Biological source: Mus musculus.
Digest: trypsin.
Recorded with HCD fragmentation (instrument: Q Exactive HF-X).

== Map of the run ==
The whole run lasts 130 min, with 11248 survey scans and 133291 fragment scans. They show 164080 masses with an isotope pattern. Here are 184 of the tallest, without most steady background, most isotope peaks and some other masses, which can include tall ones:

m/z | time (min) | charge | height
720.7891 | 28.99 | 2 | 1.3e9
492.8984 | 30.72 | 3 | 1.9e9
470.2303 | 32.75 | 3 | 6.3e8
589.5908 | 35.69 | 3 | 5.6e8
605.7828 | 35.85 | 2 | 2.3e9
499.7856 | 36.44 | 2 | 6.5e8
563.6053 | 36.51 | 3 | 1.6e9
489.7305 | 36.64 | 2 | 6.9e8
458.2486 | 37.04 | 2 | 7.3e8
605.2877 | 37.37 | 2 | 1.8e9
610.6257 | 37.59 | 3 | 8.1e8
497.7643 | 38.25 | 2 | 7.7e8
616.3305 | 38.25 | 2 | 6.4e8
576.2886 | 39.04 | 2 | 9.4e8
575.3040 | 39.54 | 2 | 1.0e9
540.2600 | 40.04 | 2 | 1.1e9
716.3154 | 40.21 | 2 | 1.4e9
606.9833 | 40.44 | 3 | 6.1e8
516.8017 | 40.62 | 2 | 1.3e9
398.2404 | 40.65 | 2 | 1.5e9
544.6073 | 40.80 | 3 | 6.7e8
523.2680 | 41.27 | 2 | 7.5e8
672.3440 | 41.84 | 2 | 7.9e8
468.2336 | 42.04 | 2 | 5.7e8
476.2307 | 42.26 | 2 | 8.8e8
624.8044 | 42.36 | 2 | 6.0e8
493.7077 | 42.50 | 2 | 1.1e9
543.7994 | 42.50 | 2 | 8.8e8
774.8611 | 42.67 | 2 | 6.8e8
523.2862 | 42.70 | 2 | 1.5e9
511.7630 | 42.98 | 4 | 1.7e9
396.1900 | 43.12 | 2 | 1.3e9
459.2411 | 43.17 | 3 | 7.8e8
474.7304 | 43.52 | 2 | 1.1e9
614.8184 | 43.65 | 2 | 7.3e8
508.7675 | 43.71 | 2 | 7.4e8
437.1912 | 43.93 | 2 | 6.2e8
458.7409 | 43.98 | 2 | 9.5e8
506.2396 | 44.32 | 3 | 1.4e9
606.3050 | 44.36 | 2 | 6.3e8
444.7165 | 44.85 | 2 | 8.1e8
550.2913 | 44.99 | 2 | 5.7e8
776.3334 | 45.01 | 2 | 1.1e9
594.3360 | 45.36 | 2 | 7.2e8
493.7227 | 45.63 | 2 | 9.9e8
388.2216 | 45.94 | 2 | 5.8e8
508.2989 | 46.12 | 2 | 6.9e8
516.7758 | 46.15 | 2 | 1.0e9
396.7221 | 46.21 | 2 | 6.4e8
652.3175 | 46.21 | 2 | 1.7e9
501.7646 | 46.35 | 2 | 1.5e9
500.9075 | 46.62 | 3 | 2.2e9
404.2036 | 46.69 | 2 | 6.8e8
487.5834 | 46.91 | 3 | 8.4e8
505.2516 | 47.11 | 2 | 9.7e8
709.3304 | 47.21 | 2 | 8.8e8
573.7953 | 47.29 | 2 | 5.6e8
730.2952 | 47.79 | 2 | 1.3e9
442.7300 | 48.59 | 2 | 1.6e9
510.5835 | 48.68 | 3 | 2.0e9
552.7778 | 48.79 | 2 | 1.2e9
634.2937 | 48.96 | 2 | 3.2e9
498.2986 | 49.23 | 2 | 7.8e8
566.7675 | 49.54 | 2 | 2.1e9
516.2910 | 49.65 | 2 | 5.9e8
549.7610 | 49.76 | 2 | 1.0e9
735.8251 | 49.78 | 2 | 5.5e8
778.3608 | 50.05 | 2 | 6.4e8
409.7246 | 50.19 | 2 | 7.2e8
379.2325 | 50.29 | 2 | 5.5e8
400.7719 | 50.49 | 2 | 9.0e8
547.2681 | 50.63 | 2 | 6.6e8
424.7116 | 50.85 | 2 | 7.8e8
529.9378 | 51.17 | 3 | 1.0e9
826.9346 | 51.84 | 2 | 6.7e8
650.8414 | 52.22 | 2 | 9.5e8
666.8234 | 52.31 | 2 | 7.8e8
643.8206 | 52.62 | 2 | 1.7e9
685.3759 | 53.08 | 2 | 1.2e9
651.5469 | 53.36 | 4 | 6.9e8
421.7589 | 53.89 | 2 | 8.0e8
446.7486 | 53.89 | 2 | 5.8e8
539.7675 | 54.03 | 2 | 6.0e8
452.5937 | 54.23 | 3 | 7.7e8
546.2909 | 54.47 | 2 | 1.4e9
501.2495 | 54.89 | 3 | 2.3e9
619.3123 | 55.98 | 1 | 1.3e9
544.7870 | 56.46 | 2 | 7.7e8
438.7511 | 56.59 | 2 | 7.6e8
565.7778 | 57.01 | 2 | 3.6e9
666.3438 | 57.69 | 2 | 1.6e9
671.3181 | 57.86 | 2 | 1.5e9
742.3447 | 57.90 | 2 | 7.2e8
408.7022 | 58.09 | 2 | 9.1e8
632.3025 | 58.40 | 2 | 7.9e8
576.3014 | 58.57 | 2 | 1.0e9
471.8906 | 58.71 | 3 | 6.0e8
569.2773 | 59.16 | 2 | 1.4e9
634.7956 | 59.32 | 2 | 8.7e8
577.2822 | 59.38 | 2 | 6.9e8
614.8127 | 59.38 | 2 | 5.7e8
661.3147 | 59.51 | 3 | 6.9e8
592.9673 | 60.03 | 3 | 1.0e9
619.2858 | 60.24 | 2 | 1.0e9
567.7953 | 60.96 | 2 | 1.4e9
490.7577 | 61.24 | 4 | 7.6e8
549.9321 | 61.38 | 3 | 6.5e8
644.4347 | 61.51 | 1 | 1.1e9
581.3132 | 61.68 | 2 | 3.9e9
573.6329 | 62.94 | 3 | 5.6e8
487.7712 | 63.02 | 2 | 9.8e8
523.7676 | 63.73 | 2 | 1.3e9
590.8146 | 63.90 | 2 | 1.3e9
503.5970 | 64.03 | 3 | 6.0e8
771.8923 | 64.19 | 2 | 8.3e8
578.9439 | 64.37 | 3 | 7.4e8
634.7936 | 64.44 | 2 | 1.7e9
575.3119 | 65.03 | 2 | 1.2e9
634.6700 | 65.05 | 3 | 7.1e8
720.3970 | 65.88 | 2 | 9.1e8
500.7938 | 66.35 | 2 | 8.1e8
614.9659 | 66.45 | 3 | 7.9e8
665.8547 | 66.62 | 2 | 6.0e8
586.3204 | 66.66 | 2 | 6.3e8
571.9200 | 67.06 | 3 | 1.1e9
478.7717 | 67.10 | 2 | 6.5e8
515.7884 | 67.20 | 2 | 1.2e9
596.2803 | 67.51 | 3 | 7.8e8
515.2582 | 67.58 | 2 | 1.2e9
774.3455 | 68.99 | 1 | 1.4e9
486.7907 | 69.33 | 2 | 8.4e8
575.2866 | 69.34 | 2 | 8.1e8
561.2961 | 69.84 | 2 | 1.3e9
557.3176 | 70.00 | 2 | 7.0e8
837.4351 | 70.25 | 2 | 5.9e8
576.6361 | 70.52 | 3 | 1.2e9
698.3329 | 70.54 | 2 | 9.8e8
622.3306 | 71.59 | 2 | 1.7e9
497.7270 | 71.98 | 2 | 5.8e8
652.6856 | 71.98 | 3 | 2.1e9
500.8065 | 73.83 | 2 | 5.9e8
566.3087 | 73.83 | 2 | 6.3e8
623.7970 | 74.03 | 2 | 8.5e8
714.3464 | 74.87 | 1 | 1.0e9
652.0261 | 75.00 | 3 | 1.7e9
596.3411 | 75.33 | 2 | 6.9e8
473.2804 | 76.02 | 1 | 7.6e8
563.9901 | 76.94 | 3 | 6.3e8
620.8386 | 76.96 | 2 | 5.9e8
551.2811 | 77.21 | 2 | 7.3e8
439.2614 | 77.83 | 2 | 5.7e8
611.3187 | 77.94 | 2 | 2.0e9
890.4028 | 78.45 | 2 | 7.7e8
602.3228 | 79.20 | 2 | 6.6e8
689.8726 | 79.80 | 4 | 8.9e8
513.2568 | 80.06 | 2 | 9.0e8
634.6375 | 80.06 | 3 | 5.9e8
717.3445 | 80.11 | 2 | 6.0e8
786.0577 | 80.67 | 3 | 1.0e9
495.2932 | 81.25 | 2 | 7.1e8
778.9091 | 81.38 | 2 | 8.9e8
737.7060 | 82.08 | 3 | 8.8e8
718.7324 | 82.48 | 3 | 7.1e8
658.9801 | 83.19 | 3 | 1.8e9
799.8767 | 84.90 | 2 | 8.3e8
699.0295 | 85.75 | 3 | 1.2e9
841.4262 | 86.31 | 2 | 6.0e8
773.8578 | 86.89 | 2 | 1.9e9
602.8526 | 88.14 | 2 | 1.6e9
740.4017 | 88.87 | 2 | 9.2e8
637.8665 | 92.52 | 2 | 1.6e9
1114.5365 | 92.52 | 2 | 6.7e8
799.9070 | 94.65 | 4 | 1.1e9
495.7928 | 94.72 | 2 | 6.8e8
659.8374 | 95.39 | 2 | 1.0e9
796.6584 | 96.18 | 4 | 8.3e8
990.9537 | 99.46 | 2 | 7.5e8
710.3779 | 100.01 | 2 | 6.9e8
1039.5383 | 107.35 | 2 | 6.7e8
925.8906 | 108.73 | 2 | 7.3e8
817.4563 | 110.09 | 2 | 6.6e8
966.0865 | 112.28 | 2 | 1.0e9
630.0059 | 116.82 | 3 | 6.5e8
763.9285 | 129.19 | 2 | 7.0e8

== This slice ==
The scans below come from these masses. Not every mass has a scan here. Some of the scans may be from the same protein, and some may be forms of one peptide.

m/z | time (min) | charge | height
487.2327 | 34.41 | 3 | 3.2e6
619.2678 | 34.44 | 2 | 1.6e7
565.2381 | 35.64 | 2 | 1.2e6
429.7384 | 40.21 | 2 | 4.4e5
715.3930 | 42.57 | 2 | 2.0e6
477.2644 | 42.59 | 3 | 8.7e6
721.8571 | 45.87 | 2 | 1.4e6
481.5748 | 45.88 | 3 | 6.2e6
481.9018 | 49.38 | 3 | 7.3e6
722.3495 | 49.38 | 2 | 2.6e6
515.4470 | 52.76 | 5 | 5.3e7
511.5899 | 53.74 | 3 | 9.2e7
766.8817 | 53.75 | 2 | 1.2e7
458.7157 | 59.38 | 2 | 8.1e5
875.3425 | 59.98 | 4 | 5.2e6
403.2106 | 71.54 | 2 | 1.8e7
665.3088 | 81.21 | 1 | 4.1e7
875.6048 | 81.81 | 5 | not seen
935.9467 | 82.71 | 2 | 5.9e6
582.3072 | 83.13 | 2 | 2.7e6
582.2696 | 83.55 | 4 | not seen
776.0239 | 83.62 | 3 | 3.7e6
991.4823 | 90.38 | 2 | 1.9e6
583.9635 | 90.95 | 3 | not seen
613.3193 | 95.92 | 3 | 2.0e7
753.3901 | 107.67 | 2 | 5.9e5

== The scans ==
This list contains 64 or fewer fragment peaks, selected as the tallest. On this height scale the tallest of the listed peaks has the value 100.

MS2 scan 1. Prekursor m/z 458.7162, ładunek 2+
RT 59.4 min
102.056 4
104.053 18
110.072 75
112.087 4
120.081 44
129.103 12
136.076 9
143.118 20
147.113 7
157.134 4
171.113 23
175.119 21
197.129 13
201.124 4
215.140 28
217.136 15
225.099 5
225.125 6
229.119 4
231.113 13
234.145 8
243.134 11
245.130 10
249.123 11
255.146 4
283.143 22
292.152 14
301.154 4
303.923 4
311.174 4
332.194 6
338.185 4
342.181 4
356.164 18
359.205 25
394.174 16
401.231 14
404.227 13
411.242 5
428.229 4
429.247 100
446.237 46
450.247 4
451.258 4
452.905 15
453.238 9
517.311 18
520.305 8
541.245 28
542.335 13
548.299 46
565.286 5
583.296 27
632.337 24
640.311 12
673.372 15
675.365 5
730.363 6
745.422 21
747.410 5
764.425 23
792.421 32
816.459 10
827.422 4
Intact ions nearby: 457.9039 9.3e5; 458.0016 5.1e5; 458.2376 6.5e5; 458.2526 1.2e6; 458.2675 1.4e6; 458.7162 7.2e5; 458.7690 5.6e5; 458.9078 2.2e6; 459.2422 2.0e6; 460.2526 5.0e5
Peak annotations: 147.113 = y1, 234.145 = y2, 394.174 = y3, 541.245 = y4, 640.311 = y5, 129.103 = y1-18, 102.056 = a1, 249.123 = a2, 120.081 = immonium F
Peptide call: EFVFC[Carbamidomethyl]SK (90%)
Probable second peptide in the scan: RPFFPFHSPSR (3+), giving 175.119 = y1, 359.205 = y3, 401.231 = b3, 446.237 = y4, 548.299 = b4, 583.296 = y5, 730.363 = y6, 792.421 = b6, 827.422 = y7

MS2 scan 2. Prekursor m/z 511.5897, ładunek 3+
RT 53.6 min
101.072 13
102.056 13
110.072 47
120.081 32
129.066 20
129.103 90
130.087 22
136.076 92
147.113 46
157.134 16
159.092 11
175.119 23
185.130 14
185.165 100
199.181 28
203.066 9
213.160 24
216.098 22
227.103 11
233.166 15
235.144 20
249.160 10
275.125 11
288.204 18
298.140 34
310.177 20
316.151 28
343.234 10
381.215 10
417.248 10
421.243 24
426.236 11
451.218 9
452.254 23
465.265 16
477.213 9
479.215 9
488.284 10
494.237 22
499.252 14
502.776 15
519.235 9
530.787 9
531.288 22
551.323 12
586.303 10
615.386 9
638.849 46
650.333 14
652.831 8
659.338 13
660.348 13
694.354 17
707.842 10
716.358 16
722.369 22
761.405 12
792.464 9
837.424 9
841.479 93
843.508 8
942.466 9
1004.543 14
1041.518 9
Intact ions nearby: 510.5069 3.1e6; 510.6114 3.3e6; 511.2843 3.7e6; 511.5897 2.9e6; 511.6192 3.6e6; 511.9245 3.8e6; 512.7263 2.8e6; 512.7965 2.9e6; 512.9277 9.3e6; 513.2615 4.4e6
Peak annotations: 147.113 = y1, 310.177 = y2, 381.215 = y3, 452.254 = y4, 551.323 = y5, 792.464 = y7, 465.265 = y8^2, 530.787 = y9^2, 659.338 = y11^2, 716.358 = y12^2, 216.098 = b2, 129.103 = y1-18, 130.087 = y1-17, 586.303 = y10-17^2, 650.333 = y11-18^2, 707.842 = y12-17^2, 101.072 = immonium Q, 102.056 = immonium E, 110.072 = immonium H, 136.076 = immonium Y
Peptide call: TNEQMHQLVAAYK (99%)

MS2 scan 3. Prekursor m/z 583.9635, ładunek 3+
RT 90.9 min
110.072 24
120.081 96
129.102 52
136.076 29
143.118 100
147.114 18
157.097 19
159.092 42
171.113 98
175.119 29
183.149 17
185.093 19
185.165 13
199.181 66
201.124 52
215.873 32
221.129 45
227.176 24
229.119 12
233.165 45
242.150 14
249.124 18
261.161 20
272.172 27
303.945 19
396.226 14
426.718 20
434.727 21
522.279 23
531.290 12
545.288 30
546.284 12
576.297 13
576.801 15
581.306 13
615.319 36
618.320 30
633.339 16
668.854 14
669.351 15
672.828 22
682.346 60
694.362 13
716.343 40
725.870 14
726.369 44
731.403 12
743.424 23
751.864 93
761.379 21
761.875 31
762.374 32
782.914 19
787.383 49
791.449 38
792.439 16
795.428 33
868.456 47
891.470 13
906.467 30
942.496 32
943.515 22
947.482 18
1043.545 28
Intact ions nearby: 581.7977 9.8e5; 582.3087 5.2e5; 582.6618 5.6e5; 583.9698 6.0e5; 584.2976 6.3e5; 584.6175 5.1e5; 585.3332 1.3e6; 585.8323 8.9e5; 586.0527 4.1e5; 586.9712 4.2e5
Peak annotations: 175.119 = y1, 531.290 = y5, 618.320 = y6, 731.403 = y7, 947.482 = y9, 761.379 = y14^2, 229.119 = b2, 201.124 = a2, 761.875 = y14^2 iso1, 762.374 = y14^2 iso2
Peptide call: DLM[Oxidation]ADLKSEISGDLAR (90%)

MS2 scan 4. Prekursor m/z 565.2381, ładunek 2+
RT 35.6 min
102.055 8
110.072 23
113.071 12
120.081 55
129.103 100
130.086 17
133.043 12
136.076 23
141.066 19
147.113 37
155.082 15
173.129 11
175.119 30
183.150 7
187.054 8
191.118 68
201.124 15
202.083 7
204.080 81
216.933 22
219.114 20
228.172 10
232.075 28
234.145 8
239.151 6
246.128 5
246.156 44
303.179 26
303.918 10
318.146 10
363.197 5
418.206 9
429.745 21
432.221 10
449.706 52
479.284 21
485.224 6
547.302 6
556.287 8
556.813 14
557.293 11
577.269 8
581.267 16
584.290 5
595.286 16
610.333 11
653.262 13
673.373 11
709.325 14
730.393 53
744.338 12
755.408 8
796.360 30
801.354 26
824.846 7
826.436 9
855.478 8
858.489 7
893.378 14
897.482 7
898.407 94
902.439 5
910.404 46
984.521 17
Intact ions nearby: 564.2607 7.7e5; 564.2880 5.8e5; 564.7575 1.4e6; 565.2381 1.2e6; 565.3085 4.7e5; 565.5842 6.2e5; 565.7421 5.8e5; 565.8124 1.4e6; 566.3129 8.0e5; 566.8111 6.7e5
Peak annotations: 175.119 = y1, 246.156 = y2, 418.206 = y4, 581.267 = y5, 744.338 = y6, 801.354 = y7, 898.407 = y8, 449.706 = y8^2, 485.224 = y9^2, 232.075 = b2, 133.043 = a1, 204.080 = a2, 318.146 = internal PGY, 653.262 = internal PGYYGD, 136.076 = immonium Y
Peptide call: C[Carbamidomethyl]APGYYGDAR (90%)

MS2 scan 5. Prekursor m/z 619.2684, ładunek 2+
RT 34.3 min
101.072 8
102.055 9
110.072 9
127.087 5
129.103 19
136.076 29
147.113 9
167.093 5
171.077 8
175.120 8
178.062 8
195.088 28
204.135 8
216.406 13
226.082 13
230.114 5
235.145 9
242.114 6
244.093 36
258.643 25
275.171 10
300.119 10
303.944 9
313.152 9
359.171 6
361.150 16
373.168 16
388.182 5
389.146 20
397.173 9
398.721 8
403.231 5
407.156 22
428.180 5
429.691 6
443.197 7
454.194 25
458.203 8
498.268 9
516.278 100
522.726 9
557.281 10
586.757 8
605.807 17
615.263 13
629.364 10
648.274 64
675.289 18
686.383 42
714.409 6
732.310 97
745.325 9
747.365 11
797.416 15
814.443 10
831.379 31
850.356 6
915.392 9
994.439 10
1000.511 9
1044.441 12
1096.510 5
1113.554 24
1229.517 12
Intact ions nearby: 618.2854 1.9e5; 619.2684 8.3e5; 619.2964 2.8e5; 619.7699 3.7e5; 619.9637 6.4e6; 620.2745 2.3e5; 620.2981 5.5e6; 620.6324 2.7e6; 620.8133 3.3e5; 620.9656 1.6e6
Peak annotations: 175.120 = y1, 675.289 = y5, 732.310 = y6, 831.379 = y7, 994.439 = y8, 244.093 = b2, 407.156 = b3, 226.082 = b2-18, 389.146 = b3-18, 102.055 = a1, 136.076 = immonium Y
Peptide call: ENYVGPNC[Carbamidomethyl]ER (99%)

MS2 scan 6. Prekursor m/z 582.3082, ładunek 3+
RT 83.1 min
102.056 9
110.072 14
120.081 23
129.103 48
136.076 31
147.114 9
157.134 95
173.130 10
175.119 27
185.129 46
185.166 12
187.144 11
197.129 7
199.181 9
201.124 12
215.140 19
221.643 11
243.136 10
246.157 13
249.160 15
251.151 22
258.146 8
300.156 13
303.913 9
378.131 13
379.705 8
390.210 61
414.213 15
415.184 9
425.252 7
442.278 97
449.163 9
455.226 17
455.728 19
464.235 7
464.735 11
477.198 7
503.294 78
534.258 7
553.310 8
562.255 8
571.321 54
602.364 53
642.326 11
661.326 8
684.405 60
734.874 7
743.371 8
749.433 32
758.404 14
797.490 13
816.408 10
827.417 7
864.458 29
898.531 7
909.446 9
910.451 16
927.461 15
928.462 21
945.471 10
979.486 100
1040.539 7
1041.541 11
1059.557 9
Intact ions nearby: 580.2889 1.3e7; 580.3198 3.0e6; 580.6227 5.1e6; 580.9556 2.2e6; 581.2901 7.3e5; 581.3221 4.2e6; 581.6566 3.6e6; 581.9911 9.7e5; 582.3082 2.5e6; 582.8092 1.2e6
Peak annotations: none
Peptide call: unassigned
A peptide near this m/z would explain some peaks: IHYLDTTTLIEPVAR (3+), giving 175.119 = y1, 246.157 = y2, 251.151 = b2, 414.213 = b3, 442.278 = y4, 571.321 = y5, 642.326 = b5, 684.405 = y6, 743.371 = b6, 797.490 = y7, 898.531 = y8, 945.471 = b8

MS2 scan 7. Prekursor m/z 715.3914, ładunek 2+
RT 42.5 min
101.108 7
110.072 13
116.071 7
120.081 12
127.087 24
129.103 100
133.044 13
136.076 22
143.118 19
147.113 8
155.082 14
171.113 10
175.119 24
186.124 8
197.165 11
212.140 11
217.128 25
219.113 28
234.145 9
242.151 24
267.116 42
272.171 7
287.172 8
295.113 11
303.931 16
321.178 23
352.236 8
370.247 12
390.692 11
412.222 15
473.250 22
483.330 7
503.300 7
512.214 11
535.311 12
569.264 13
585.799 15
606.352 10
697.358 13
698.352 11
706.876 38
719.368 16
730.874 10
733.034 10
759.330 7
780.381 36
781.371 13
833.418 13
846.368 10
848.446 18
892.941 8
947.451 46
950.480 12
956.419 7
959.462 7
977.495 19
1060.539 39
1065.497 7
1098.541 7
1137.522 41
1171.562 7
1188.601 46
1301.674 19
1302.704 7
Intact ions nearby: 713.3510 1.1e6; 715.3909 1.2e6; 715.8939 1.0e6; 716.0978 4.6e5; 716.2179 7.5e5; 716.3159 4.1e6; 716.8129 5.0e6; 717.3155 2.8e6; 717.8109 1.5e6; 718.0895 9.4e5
Peak annotations: 175.119 = y1, 503.300 = y4, 719.368 = y6, 833.418 = y7, 947.451 = y8, 1060.539 = y9, 1188.601 = y10, 1301.674 = y11, 370.247 = b3, 483.330 = b4, 1171.562 = y10-17, 585.799 = y10-18^2, 352.236 = b3-18, 101.108 = a1, 706.876 = prec-17^2
Peptide call: KIQINNSENTLR (99%)
Probable second peptide in the scan: YMC[Carbamidomethyl]ENQATISSK (2+), giving 147.113 = y1, 234.145 = y2, 295.113 = b2, 321.178 = y3, 535.311 = y5, 606.352 = y6, 848.446 = y8, 977.495 = y9, 1137.522 = y10

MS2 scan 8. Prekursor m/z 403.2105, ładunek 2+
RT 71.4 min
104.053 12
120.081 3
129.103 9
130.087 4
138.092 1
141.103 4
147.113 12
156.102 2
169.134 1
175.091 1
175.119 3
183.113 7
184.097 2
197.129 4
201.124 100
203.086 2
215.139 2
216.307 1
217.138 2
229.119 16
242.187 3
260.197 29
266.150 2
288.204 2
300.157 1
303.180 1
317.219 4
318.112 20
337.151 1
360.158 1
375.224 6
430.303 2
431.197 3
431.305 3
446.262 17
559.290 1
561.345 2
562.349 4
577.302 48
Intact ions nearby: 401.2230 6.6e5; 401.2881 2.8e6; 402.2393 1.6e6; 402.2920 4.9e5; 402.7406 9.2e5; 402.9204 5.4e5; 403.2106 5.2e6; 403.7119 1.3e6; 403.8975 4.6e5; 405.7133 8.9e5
Peak annotations: 147.113 = y1, 260.197 = y2, 375.224 = y3, 446.262 = y4, 577.302 = y5, 229.119 = b2, 360.158 = b3, 431.197 = b4, 129.103 = y1-18, 130.087 = y1-17, 242.187 = y2-18, 559.290 = y5-18, 201.124 = a2, 175.091 = internal MA-28, 203.086 = internal MA, 300.157 = internal ADL, 318.112 = internal MAD, 104.053 = immonium M
Peptide call: DLMADLK (99%)

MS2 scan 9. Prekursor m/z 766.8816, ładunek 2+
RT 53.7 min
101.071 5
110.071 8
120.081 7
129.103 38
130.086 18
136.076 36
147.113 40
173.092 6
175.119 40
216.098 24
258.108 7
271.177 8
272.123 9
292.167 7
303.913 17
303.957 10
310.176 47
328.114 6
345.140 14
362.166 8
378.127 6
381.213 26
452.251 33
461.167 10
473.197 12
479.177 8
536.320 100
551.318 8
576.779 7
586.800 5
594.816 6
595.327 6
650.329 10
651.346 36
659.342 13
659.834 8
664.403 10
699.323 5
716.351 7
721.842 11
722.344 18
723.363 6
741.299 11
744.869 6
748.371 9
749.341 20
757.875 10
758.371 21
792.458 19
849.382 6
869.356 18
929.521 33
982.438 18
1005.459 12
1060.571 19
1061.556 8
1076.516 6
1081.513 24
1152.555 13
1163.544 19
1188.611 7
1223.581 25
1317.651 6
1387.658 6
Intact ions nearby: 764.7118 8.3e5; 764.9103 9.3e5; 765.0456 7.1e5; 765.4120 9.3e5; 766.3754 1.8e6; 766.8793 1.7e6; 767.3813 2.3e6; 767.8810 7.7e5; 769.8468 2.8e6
Same neutral mass as scan 2, in a different charge state and at about the same time. The peaks in common include scan 2's y1, y2, y3, y4, y5, y7, y11^2 and y12^2.
Peak annotations: 147.113 = y1, 310.176 = y2, 381.213 = y3, 452.251 = y4, 551.318 = y5, 664.403 = y6, 792.458 = y7, 929.521 = y8, 1060.571 = y9, 1188.611 = y10, 594.816 = y10^2, 1317.651 = y11, 659.342 = y11^2, 716.351 = y12^2, 216.098 = b2, 345.140 = b3, 473.197 = b4, 741.299 = b6, 869.356 = b7, 982.438 = b8, 1081.513 = b9, 1152.555 = b10, 576.779 = b10^2, 1223.581 = b11, 129.103 = y1-18, 130.086 = y1-17, 292.167 = y2-18, 650.329 = y11-18^2, 328.114 = b3-17, 757.875 = prec-18^2, 758.371 = prec-17^2, 258.108 = internal EQ, 101.071 = immonium Q, 110.071 = immonium H, 136.076 = immonium Y
Peptide call: TNEQMHQLVAAYK (99%)

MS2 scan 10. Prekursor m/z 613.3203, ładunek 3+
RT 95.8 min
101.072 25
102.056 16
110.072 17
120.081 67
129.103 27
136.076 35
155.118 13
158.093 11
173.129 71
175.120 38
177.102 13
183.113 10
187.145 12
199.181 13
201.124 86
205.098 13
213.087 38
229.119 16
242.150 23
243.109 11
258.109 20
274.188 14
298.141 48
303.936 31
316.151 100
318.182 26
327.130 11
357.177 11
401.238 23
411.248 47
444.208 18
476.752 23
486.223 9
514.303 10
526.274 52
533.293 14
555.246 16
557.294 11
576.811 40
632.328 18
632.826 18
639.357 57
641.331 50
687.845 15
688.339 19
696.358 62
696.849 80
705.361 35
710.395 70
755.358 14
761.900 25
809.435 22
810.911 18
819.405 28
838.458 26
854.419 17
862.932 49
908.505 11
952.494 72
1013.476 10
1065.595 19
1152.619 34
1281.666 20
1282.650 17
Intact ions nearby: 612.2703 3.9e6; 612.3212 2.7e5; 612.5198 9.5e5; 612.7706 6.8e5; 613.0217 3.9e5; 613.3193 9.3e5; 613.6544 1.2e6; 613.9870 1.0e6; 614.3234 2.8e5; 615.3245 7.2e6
Peak annotations: 175.120 = y1, 274.188 = y2, 411.248 = y3, 526.274 = y4, 639.357 = y5, 710.395 = y6, 838.458 = y7, 952.494 = y8, 476.752 = y8^2, 533.293 = y9^2, 1152.619 = y10, 576.811 = y10^2, 1281.666 = y11, 641.331 = y11^2, 705.361 = y12^2, 761.900 = y13^2, 862.932 = y15^2, 201.124 = b2, 316.151 = b3, 557.294 = b5, 158.093 = y1-17, 632.328 = y11-18^2, 632.826 = y11-17^2, 696.358 = y12-18^2, 696.849 = y12-17^2, 810.911 = y14-17^2, 854.419 = y15-17^2, 183.113 = b2-18, 298.141 = b3-18, 755.358 = b7-18, 173.129 = a2, 229.119 = internal DL, 242.150 = internal LQ, 243.109 = internal NQ, 258.109 = internal QE, 357.177 = internal DLQ, 444.208 = internal SDLQ, 486.223 = internal DLQE, 101.072 = immonium Q, 102.056 = immonium E, 110.072 = immonium H
Peptide call: LSDLQESINQALDHVR (99%)

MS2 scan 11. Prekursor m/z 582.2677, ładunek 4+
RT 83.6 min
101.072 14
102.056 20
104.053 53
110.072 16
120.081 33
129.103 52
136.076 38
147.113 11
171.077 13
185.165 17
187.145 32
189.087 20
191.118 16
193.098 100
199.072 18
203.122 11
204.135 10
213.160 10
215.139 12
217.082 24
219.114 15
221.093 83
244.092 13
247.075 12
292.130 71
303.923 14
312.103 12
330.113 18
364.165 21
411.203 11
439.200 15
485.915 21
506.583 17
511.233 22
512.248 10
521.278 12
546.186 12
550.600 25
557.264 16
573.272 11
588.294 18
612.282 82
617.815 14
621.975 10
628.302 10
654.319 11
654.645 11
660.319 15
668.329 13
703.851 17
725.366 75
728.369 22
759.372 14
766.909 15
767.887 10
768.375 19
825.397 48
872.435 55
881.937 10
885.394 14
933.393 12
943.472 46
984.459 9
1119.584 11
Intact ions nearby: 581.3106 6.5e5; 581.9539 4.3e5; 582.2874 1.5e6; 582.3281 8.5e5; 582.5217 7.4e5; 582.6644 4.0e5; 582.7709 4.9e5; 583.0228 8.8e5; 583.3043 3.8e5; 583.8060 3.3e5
Peak annotations: 557.264 = y4, 628.302 = y5, 885.394 = y7, 984.459 = y8, 617.815 = y10^2, 668.329 = y11^2, 703.851 = y12^2, 767.887 = y13^2, 512.248 = y13^3, 825.397 = y14^2, 550.600 = y14^3, 881.937 = y15^2, 588.294 = y15^3, 621.975 = y16^3, 660.319 = y17^3, 217.082 = b2, 759.372 = y13-17^2, 199.072 = b2-18, 330.113 = b3-18, 546.186 = b5-18, 102.056 = a1, 189.087 = a2, 101.072 = immonium Q, 104.053 = immonium M, 110.072 = immonium H
Peptide call: ESMDTIDQATHLVEQAHNMR (99%)

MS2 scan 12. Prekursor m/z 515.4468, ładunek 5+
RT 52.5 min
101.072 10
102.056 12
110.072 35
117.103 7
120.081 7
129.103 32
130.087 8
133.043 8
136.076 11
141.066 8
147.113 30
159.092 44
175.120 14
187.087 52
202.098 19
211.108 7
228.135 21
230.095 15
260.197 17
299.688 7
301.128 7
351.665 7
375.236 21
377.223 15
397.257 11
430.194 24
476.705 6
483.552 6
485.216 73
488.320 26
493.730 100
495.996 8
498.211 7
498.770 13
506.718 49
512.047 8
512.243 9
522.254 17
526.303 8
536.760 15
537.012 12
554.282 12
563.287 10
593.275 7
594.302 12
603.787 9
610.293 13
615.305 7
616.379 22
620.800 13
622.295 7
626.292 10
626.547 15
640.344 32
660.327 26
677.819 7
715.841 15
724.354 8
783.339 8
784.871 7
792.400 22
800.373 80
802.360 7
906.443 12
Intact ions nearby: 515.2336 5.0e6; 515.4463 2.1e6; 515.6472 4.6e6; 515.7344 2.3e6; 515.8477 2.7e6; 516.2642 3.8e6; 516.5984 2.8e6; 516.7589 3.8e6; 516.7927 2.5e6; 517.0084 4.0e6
Peak annotations: 175.120 = y1, 375.236 = y3, 488.320 = y4, 616.379 = y5, 377.223 = y6^2, 498.770 = y8^2, 563.287 = y9^2, 620.800 = y10^2, 677.819 = y11^2, 784.871 = y13^2, 615.305 = y15^3, 430.194 = b4, 610.293 = b10^2, 483.552 = b12^3, 800.373 = b20^3, 299.688 = y5-18^2, 554.282 = y9-18^2, 512.047 = prec-17^5, 101.072 = immonium Q, 102.056 = immonium E, 110.072 = immonium H, 120.081 = immonium F, 136.076 = immonium Y, 512.243 = prec-17^5 iso1
Peptide call: ADKDYHFKVDNDENEHQLSLR (99%)

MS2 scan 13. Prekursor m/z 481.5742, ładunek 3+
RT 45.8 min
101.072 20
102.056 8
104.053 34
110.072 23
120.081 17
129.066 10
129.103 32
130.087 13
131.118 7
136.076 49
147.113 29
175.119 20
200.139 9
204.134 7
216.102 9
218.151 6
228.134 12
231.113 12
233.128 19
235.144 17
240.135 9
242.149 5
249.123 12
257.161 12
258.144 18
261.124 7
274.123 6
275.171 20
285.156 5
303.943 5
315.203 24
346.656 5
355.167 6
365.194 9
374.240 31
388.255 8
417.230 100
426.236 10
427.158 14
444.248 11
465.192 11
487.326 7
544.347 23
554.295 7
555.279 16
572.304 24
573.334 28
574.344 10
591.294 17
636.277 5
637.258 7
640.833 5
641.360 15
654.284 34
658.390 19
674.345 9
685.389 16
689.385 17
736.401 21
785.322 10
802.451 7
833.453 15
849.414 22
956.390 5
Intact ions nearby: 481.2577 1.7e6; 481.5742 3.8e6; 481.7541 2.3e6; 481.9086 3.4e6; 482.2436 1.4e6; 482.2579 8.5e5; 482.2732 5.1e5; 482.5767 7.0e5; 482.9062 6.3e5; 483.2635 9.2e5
Peak annotations: 147.113 = y1, 275.171 = y2, 374.240 = y3, 487.326 = y4, 544.347 = y5, 658.390 = y6, 228.134 = b2, 365.194 = b3, 654.284 = b6, 785.322 = b7, 956.390 = b9, 129.103 = y1-18, 130.087 = y1-17, 257.161 = y2-18, 258.144 = y2-17, 641.360 = y6-17, 261.124 = b5-18^2, 636.277 = b6-18, 637.258 = b6-17, 200.139 = a2, 285.156 = internal NGL, 427.158 = internal HSSD, 101.072 = immonium Q, 104.053 = immonium M, 110.072 = immonium H
Peptide call: NLHSSDMNGLVQK (99%)

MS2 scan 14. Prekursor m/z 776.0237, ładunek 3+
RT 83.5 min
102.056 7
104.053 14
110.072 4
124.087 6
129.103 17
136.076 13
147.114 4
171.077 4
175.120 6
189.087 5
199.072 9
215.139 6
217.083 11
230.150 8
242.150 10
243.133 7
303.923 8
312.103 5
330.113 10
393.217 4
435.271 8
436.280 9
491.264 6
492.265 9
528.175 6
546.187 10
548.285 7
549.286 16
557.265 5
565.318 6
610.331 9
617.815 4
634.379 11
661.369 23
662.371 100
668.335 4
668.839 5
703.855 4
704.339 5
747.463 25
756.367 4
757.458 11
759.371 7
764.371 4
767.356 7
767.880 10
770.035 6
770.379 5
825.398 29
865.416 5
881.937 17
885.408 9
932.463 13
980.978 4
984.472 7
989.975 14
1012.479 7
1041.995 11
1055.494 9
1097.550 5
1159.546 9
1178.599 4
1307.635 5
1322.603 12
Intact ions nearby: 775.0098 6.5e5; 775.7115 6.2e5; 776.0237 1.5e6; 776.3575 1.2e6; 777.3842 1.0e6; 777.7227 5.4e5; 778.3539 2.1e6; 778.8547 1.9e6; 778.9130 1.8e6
Same neutral mass as scan 11, at another charge and at about the same time. Shared peaks include scan 11's y7, y8, y10^2, y11^2, y12^2, y13^2, y14^2 and y15^2.
Peak annotations: 175.120 = y1, 557.265 = y4, 756.367 = y6, 885.408 = y7, 984.472 = y8, 1097.550 = y9, 549.286 = y9^2, 617.815 = y10^2, 668.335 = y11^2, 703.855 = y12^2, 767.880 = y13^2, 825.398 = y14^2, 881.937 = y15^2, 932.463 = y16^2, 989.975 = y17^2, 1055.494 = y18^2, 217.083 = b2, 759.371 = y13-17^2, 980.978 = y17-18^2, 199.072 = b2-18, 330.113 = b3-18, 546.187 = b5-18, 102.056 = a1, 189.087 = a2, 104.053 = immonium M, 110.072 = immonium H, 668.839 = y11^2 iso1
Peptide call: ESMDTIDQATHLVEQAHNMR (99%)
Probable second peptide in the scan: TKYFFFDDGNGLK (2+), giving 147.114 = y1, 230.150 = b2, 393.217 = b3, 1012.479 = y9, 1159.546 = y10, 1322.603 = y11

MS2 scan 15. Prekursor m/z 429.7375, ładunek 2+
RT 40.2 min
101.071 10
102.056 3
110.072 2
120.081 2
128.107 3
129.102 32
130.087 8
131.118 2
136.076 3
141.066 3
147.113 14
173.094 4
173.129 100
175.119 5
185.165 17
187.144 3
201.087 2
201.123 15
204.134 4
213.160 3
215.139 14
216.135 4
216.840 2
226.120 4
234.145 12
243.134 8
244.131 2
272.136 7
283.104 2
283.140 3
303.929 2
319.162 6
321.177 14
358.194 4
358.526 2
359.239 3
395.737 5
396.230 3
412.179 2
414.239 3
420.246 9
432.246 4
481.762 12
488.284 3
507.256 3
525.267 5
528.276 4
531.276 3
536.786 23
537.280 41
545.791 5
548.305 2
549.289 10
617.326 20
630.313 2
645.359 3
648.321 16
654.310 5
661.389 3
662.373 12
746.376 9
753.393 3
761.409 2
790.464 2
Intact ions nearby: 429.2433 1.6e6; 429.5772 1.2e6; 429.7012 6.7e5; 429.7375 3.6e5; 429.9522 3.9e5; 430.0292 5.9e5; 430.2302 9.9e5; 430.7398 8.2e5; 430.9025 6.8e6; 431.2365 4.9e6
Peak annotations: 175.119 = y1, 359.239 = y3, 488.284 = y4, 617.326 = y5, 101.071 = immonium Q, 102.056 = immonium E
Peptide call: IQEELAR (55%); PAKDKDGK (10%); QLEEALR (5%); other (30%)
Another sequence also explains some of the peaks.

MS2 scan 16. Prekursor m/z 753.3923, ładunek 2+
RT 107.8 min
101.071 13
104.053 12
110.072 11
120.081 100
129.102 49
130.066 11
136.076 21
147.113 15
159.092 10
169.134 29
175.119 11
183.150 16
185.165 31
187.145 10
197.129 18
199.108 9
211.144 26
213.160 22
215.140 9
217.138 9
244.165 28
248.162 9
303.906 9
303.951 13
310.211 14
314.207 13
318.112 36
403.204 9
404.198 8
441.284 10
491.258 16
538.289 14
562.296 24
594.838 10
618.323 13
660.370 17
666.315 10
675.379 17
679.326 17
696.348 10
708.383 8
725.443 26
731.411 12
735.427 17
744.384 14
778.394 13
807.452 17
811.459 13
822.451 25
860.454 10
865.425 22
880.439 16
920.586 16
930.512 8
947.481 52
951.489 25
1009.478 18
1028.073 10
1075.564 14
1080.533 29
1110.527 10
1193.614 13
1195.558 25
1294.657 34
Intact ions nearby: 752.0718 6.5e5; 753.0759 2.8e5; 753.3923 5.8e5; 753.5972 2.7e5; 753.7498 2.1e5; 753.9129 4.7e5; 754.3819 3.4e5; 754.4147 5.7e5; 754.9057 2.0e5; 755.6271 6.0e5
Against scan 3, the neutral mass is about 244.10 Da lighter. Recurring here: scan 3's y1, y6, y7 and y9.
Peak annotations: 175.119 = y1, 618.323 = y6, 731.411 = y7, 860.454 = y8, 947.481 = y9, 1075.564 = y10, 538.289 = y10^2, 594.838 = y11^2, 318.112 = b3, 744.384 = prec-18^2, 104.053 = immonium M
Peptide call: MADLKSEISGDLAR (90%)

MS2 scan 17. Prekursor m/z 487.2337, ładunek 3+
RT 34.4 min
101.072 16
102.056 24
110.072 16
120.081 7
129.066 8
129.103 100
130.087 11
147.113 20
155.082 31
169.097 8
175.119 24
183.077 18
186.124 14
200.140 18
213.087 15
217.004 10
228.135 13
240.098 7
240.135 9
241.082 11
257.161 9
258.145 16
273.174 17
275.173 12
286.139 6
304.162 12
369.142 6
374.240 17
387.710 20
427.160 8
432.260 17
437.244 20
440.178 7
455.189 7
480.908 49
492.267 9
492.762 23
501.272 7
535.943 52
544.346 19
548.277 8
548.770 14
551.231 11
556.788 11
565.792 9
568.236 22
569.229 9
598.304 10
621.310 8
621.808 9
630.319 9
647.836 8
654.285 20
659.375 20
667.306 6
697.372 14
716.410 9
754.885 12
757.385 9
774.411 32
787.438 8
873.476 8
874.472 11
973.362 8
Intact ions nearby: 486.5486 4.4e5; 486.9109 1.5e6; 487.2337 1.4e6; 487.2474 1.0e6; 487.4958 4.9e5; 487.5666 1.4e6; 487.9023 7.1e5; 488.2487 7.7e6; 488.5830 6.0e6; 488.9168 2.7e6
Against scan 13, the neutral mass is about 16.98 Da heavier. Shared peaks include that scan's b2, b6, y1, y2, y3 and y5. Moved by the same mass: that scan's b9 to 973.362.
Peak annotations: 147.113 = y1, 275.173 = y2, 374.240 = y3, 544.346 = y5, 659.375 = y6, 228.135 = b2, 654.285 = b6, 973.362 = b9, 129.103 = y1-18, 130.087 = y1-17, 257.161 = y2-18, 258.145 = y2-17, 200.140 = a2, 101.072 = immonium Q, 110.072 = immonium H
Peptide call: NLHSSDM[Oxidation]N[Deamidated]GLVQK (99%)

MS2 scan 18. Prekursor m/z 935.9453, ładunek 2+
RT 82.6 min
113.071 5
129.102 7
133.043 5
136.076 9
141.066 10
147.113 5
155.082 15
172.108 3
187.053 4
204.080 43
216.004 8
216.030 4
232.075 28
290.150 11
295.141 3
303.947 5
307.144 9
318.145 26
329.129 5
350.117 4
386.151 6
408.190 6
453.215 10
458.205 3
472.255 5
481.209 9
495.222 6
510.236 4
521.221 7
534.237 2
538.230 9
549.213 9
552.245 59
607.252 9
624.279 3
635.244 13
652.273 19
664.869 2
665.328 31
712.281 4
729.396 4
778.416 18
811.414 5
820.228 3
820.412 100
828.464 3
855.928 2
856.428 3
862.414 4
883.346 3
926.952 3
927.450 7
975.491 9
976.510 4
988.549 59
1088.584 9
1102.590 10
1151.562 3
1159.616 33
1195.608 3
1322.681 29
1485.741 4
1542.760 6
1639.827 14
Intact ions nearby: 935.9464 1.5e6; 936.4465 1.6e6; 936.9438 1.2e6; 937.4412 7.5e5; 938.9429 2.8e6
Peak annotations: 147.113 = y1, 307.144 = y2, 408.190 = y3, 495.222 = y4, 552.245 = y5, 665.328 = y6, 778.416 = y7, 988.549 = y9, 1102.590 = y10, 1159.616 = y11, 1322.681 = y12, 1485.741 = y13, 1542.760 = y14, 1639.827 = y15, 820.412 = y15^2, 855.928 = y16^2, 232.075 = b2, 329.129 = b3, 386.151 = b4, 549.213 = b5, 712.281 = b6, 883.346 = b8, 129.102 = y1-18, 534.237 = y5-18, 811.414 = y15-18^2, 133.043 = a1, 204.080 = a2, 521.221 = a5, 926.952 = prec-18^2, 155.082 = internal PG, 318.145 = internal PGY, 481.209 = internal PGYY, 538.230 = internal PGYYG, 652.273 = internal PGYYGN, 136.076 = immonium Y, 856.428 = y16^2 iso1
Peptide call: C[Carbamidomethyl]APGYYGNPLLIGSTC[Carbamidomethyl]K (99%)

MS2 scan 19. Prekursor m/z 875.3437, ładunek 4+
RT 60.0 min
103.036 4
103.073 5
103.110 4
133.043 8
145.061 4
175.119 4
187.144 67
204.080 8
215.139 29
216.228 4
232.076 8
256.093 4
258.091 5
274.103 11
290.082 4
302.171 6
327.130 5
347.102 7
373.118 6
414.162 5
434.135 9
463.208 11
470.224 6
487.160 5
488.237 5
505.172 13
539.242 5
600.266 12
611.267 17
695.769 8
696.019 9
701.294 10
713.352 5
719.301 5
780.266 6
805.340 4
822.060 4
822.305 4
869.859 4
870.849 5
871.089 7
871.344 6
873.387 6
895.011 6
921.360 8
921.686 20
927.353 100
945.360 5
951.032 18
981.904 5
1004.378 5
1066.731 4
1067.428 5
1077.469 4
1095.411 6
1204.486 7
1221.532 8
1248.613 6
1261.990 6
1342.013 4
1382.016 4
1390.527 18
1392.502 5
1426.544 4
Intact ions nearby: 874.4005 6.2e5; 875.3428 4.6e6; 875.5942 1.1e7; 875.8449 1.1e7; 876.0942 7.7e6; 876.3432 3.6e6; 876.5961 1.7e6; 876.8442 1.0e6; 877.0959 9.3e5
Peak annotations: 175.119 = y1, 463.208 = y3, 600.266 = y4, 713.352 = y5, 873.387 = y6, 1077.469 = y8, 539.242 = y8^2, 1221.532 = y10, 611.267 = y10^2, 805.340 = y13^2, 869.859 = y14^2, 981.904 = y16^2, 1067.428 = y18^2, 1204.486 = y20^2, 1261.990 = y21^2, 1342.013 = y22^2, 895.011 = y22^3, 1390.527 = y23^2, 927.353 = y23^3, 951.032 = y24^3, 1004.378 = y25^3, 1095.411 = y28^3, 215.139 = b2, 302.171 = b3, 488.237 = b5, 719.301 = b7, 945.360 = b17^2, 1382.016 = y23-17^2, 470.224 = b5-18, 701.294 = b7-18, 187.144 = a2, 870.849 = prec-18^4, 871.089 = prec-17^4, 145.061 = internal SG, 204.080 = internal C[Carbamidomethyl]A-28, 232.076 = internal C[Carbamidomethyl]A, 256.093 = internal SGE-18, 258.091 = internal PC[Carbamidomethyl], 274.103 = internal SGE, 290.082 = internal EC[Carbamidomethyl], 347.102 = internal GEC[Carbamidomethyl], 373.118 = internal PC[Carbamidomethyl]D, 434.135 = internal SGEC[Carbamidomethyl], 133.043 = immonium C(cam), 871.344 = prec-17^4 iso1
Peptide call: TLSGEC[Carbamidomethyl]APC[Carbamidomethyl]DC[Carbamidomethyl]NGNSHEC[Carbamidomethyl]LDGSGFC[Carbamidomethyl]LHC[Carbamidomethyl]QR (99%)

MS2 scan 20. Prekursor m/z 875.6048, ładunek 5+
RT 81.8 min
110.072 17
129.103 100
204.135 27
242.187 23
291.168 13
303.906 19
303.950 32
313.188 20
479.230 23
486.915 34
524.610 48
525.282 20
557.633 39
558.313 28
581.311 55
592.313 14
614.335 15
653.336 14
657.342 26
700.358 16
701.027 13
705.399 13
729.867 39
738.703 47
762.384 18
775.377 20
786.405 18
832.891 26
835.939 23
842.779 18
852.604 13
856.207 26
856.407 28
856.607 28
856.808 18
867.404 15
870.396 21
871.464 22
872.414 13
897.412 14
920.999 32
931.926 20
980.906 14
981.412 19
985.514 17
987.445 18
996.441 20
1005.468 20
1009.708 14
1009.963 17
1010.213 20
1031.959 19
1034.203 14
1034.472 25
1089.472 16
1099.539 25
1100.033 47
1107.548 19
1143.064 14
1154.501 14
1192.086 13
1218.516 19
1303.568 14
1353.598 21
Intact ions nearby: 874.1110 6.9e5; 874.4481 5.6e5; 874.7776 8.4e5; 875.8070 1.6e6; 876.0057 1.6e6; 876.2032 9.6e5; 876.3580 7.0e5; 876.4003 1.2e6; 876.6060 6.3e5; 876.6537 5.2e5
Peak annotations: 204.135 = y2, 291.168 = y3, 479.230 = y5, 592.313 = y6, 705.399 = y7, 653.336 = y12^2, 775.377 = y14^2, 832.891 = y15^2, 897.412 = y16^2, 980.906 = y17^2, 242.187 = b2, 525.282 = b10^2, 729.867 = b14^2, 486.915 = b14^3, 786.405 = b15^2, 524.610 = b15^3, 835.939 = b16^2, 557.633 = b16^3, 871.464 = b17^2, 581.311 = b17^3, 920.999 = b18^2, 614.335 = b18^3, 985.514 = b19^2, 657.342 = b19^3, 1107.548 = b21^2, 738.703 = b21^3, 1143.064 = b22^2, 762.384 = b22^3, 129.103 = y1-18, 931.926 = y17-98^2, 996.441 = y18-98^2, 1031.959 = y19-98^2, 1089.472 = y20-98^2, 1218.516 = y22-98^2, 1303.568 = y24-98^2, 110.072 = immonium H, 981.412 = y17^2 iso1
Peptide call: LKC[Carbamidomethyl]GSGPVHISGQHLVAVEEDAES[Phospho]EDEDEEDVKLLGMSGK (98%)

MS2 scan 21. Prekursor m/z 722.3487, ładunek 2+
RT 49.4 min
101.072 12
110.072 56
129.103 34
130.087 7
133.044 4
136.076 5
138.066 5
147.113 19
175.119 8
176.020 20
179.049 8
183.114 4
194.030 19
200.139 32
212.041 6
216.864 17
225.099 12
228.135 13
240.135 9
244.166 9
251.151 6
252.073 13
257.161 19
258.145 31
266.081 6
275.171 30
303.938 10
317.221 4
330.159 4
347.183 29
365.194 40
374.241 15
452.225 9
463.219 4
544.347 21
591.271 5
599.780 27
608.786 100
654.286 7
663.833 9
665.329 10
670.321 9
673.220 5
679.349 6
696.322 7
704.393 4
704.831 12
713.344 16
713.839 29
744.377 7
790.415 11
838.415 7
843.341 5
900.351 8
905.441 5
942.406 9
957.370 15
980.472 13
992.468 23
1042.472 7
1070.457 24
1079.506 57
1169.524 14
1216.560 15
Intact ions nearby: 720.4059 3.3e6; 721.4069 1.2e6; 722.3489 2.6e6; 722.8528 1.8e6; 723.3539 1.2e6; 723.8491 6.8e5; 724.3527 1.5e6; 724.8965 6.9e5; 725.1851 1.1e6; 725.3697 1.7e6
Compared with scan 13, the neutral mass is about 0.98 Da heavier. Shared peaks include that scan's b2, b3, b6, y1, y2, y3 and y5. Moved by the same mass: scan 13's b9 to 957.370.
Peak annotations: 147.113 = y1, 275.171 = y2, 374.241 = y3, 544.347 = y5, 790.415 = y7, 905.441 = y8, 992.468 = y9, 1079.506 = y10, 1216.560 = y11, 608.786 = y11^2, 665.329 = y12^2, 228.135 = b2, 365.194 = b3, 452.225 = b4, 654.286 = b6, 900.351 = b8, 957.370 = b9, 1070.457 = b10, 1169.524 = b11, 129.103 = y1-18, 130.087 = y1-17, 257.161 = y2-18, 258.145 = y2-17, 599.780 = y11-18^2, 347.183 = b3-18, 200.139 = a2, 713.344 = prec-18^2, 713.839 = prec-17^2, 225.099 = internal HS, 251.151 = internal LH, 101.072 = immonium Q, 110.072 = immonium H
Peptide call: NLHSSDMN[Deamidated]GLVQK (98%)

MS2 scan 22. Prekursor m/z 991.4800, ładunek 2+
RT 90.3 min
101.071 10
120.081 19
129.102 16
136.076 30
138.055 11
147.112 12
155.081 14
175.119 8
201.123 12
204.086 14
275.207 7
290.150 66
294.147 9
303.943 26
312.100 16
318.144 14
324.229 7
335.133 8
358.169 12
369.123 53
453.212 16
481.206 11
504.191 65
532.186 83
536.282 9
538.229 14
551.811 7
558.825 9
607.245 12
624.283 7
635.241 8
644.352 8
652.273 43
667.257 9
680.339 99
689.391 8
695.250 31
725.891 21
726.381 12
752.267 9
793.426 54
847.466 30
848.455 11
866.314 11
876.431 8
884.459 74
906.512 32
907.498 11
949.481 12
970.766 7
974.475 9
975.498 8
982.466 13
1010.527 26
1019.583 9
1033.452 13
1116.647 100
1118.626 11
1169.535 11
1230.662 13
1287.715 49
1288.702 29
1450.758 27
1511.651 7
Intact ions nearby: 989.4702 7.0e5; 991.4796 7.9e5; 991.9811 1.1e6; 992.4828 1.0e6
Peak annotations: 147.112 = y1, 275.207 = y2, 536.282 = y4, 680.339 = y6, 793.426 = y7, 906.512 = y8, 1019.583 = y9, 1116.647 = y10, 558.825 = y10^2, 1287.715 = y12, 644.352 = y12^2, 1450.758 = y13, 725.891 = y13^2, 884.459 = y16^2, 312.100 = b3, 369.123 = b4, 532.186 = b5, 695.250 = b6, 752.267 = b7, 866.314 = b8, 129.102 = y1-18, 504.191 = a5, 667.257 = a6, 982.466 = prec-18^2, 155.081 = internal PG, 318.144 = internal PGY, 324.229 = internal PLL, 335.133 = internal YGN, 481.206 = internal PGYY, 538.229 = internal PGYYG, 652.273 = internal PGYYGN, 136.076 = immonium Y
Peptide call: C[Pyro-carbamidomethyl]APGYYGNPLLIGSTC[Carbamidomethyl]KK (75%); other (25%)

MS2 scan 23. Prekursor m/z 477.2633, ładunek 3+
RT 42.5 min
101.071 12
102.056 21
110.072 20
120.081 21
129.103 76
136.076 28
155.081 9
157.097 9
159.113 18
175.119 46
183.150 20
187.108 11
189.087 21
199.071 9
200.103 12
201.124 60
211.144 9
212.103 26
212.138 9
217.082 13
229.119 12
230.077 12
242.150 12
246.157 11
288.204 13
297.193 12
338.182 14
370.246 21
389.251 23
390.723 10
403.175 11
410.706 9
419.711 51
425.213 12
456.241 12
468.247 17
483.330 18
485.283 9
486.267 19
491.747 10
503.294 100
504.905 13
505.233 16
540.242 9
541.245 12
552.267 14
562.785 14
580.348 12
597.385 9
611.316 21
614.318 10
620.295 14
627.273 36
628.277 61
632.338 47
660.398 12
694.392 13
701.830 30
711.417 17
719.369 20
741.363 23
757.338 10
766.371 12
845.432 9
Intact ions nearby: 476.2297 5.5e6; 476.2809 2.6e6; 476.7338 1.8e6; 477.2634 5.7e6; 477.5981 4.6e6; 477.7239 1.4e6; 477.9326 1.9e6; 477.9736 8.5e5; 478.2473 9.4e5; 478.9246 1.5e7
The same neutral mass as scan 7, at another charge and at about the same time. The peaks in common include scan 7's b3, b4, y1, y4 and y6.
Peak annotations: 175.119 = y1, 288.204 = y2, 389.251 = y3, 503.294 = y4, 632.338 = y5, 719.369 = y6, 370.246 = b3, 483.330 = b4, 711.417 = b6, 485.283 = y4-18, 486.267 = y4-17, 580.348 = b5-17, 694.392 = b6-17, 390.723 = b7-18^2, 562.785 = b10-18^2, 101.071 = immonium Q, 102.056 = immonium E
Peptide call: KIQINNSENTLR (99%)
Probable second peptide in the scan: GGPLSDSYR (2+), giving 212.103 = b3, 338.182 = y2, 425.213 = y3, 540.242 = y4, 627.273 = y5

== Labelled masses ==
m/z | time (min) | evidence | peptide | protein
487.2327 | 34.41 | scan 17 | NLHSSDM[Oxidation]N[Deamidated]GLVQK | Lama4
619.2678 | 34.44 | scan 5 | ENYVGPNC[Carbamidomethyl]ER | Lama4
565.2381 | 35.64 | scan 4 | C[Carbamidomethyl]APGYYGDAR | Lama4
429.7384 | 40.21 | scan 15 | IQEELAR (uncertain) | -
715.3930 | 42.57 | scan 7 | KIQINNSENTLR | Lama4
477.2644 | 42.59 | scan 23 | KIQINNSENTLR | Lama4
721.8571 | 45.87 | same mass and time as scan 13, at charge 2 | NLHSSDMNGLVQK | Lama4
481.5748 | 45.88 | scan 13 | NLHSSDMNGLVQK | Lama4
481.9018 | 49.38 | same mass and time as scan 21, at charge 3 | NLHSSDMN[Deamidated]GLVQK | Lama4
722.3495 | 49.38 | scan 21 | NLHSSDMN[Deamidated]GLVQK | Lama4
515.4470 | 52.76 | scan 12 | ADKDYHFKVDNDENEHQLSLR | Npm1
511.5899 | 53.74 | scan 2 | TNEQMHQLVAAYK | Anxa6
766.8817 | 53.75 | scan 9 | TNEQMHQLVAAYK | Anxa6
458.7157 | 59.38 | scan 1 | EFVFC[Carbamidomethyl]SK | Mrpl35
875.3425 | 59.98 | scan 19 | TLSGEC[Carbamidomethyl]APC[Carbamidomethyl]DC[Carbamidomethyl]NGNSHEC[Carbamidomethyl]LDGSGFC[Carbamidomethyl]LHC[Carbamidomethyl]QR | Lama4
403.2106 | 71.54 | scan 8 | DLMADLK | Anxa6
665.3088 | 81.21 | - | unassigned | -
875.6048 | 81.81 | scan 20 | LKC[Carbamidomethyl]GSGPVHISGQHLVAVEEDAES[Phospho]EDEDEEDVKLLGMSGK | Npm1
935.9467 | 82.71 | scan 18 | C[Carbamidomethyl]APGYYGNPLLIGSTC[Carbamidomethyl]K | Lama4
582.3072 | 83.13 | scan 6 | unassigned | -
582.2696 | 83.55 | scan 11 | ESMDTIDQATHLVEQAHNMR | Lama4
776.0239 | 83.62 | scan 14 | ESMDTIDQATHLVEQAHNMR | Lama4
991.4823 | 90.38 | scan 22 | C[Pyro-carbamidomethyl]APGYYGNPLLIGSTC[Carbamidomethyl]KK (uncertain) | Lama4, if the peptide is right
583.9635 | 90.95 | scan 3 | DLM[Oxidation]ADLKSEISGDLAR | Anxa6
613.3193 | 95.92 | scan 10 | LSDLQESINQALDHVR | Lama4
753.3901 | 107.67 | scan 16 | MADLKSEISGDLAR | Anxa6

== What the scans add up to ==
- Scans 2, 3, 8, 9 and 16: 4 peptides of Annexin A6 (Anxa6, P14824). These scans cover residues 123-135 and 412-427 of its 673 residues.
- Scans 4, 5, 7, 10, 11, 13, 14, 17, 18, 19, 21 and 23: 8 peptides of Laminin subunit alpha-4 (Lama4, P97927). These scans cover residues 74-103, 159-185, 224-233, 329-340, 366-385, 478-493 and 600-612 of its 1816 residues. Scan 22 may belong here too.
- Scans 12 and 20: 2 peptides of Nucleophosmin (Npm1, Q61937). These scans cover residues 25-45 and 102-141 of its 292 residues.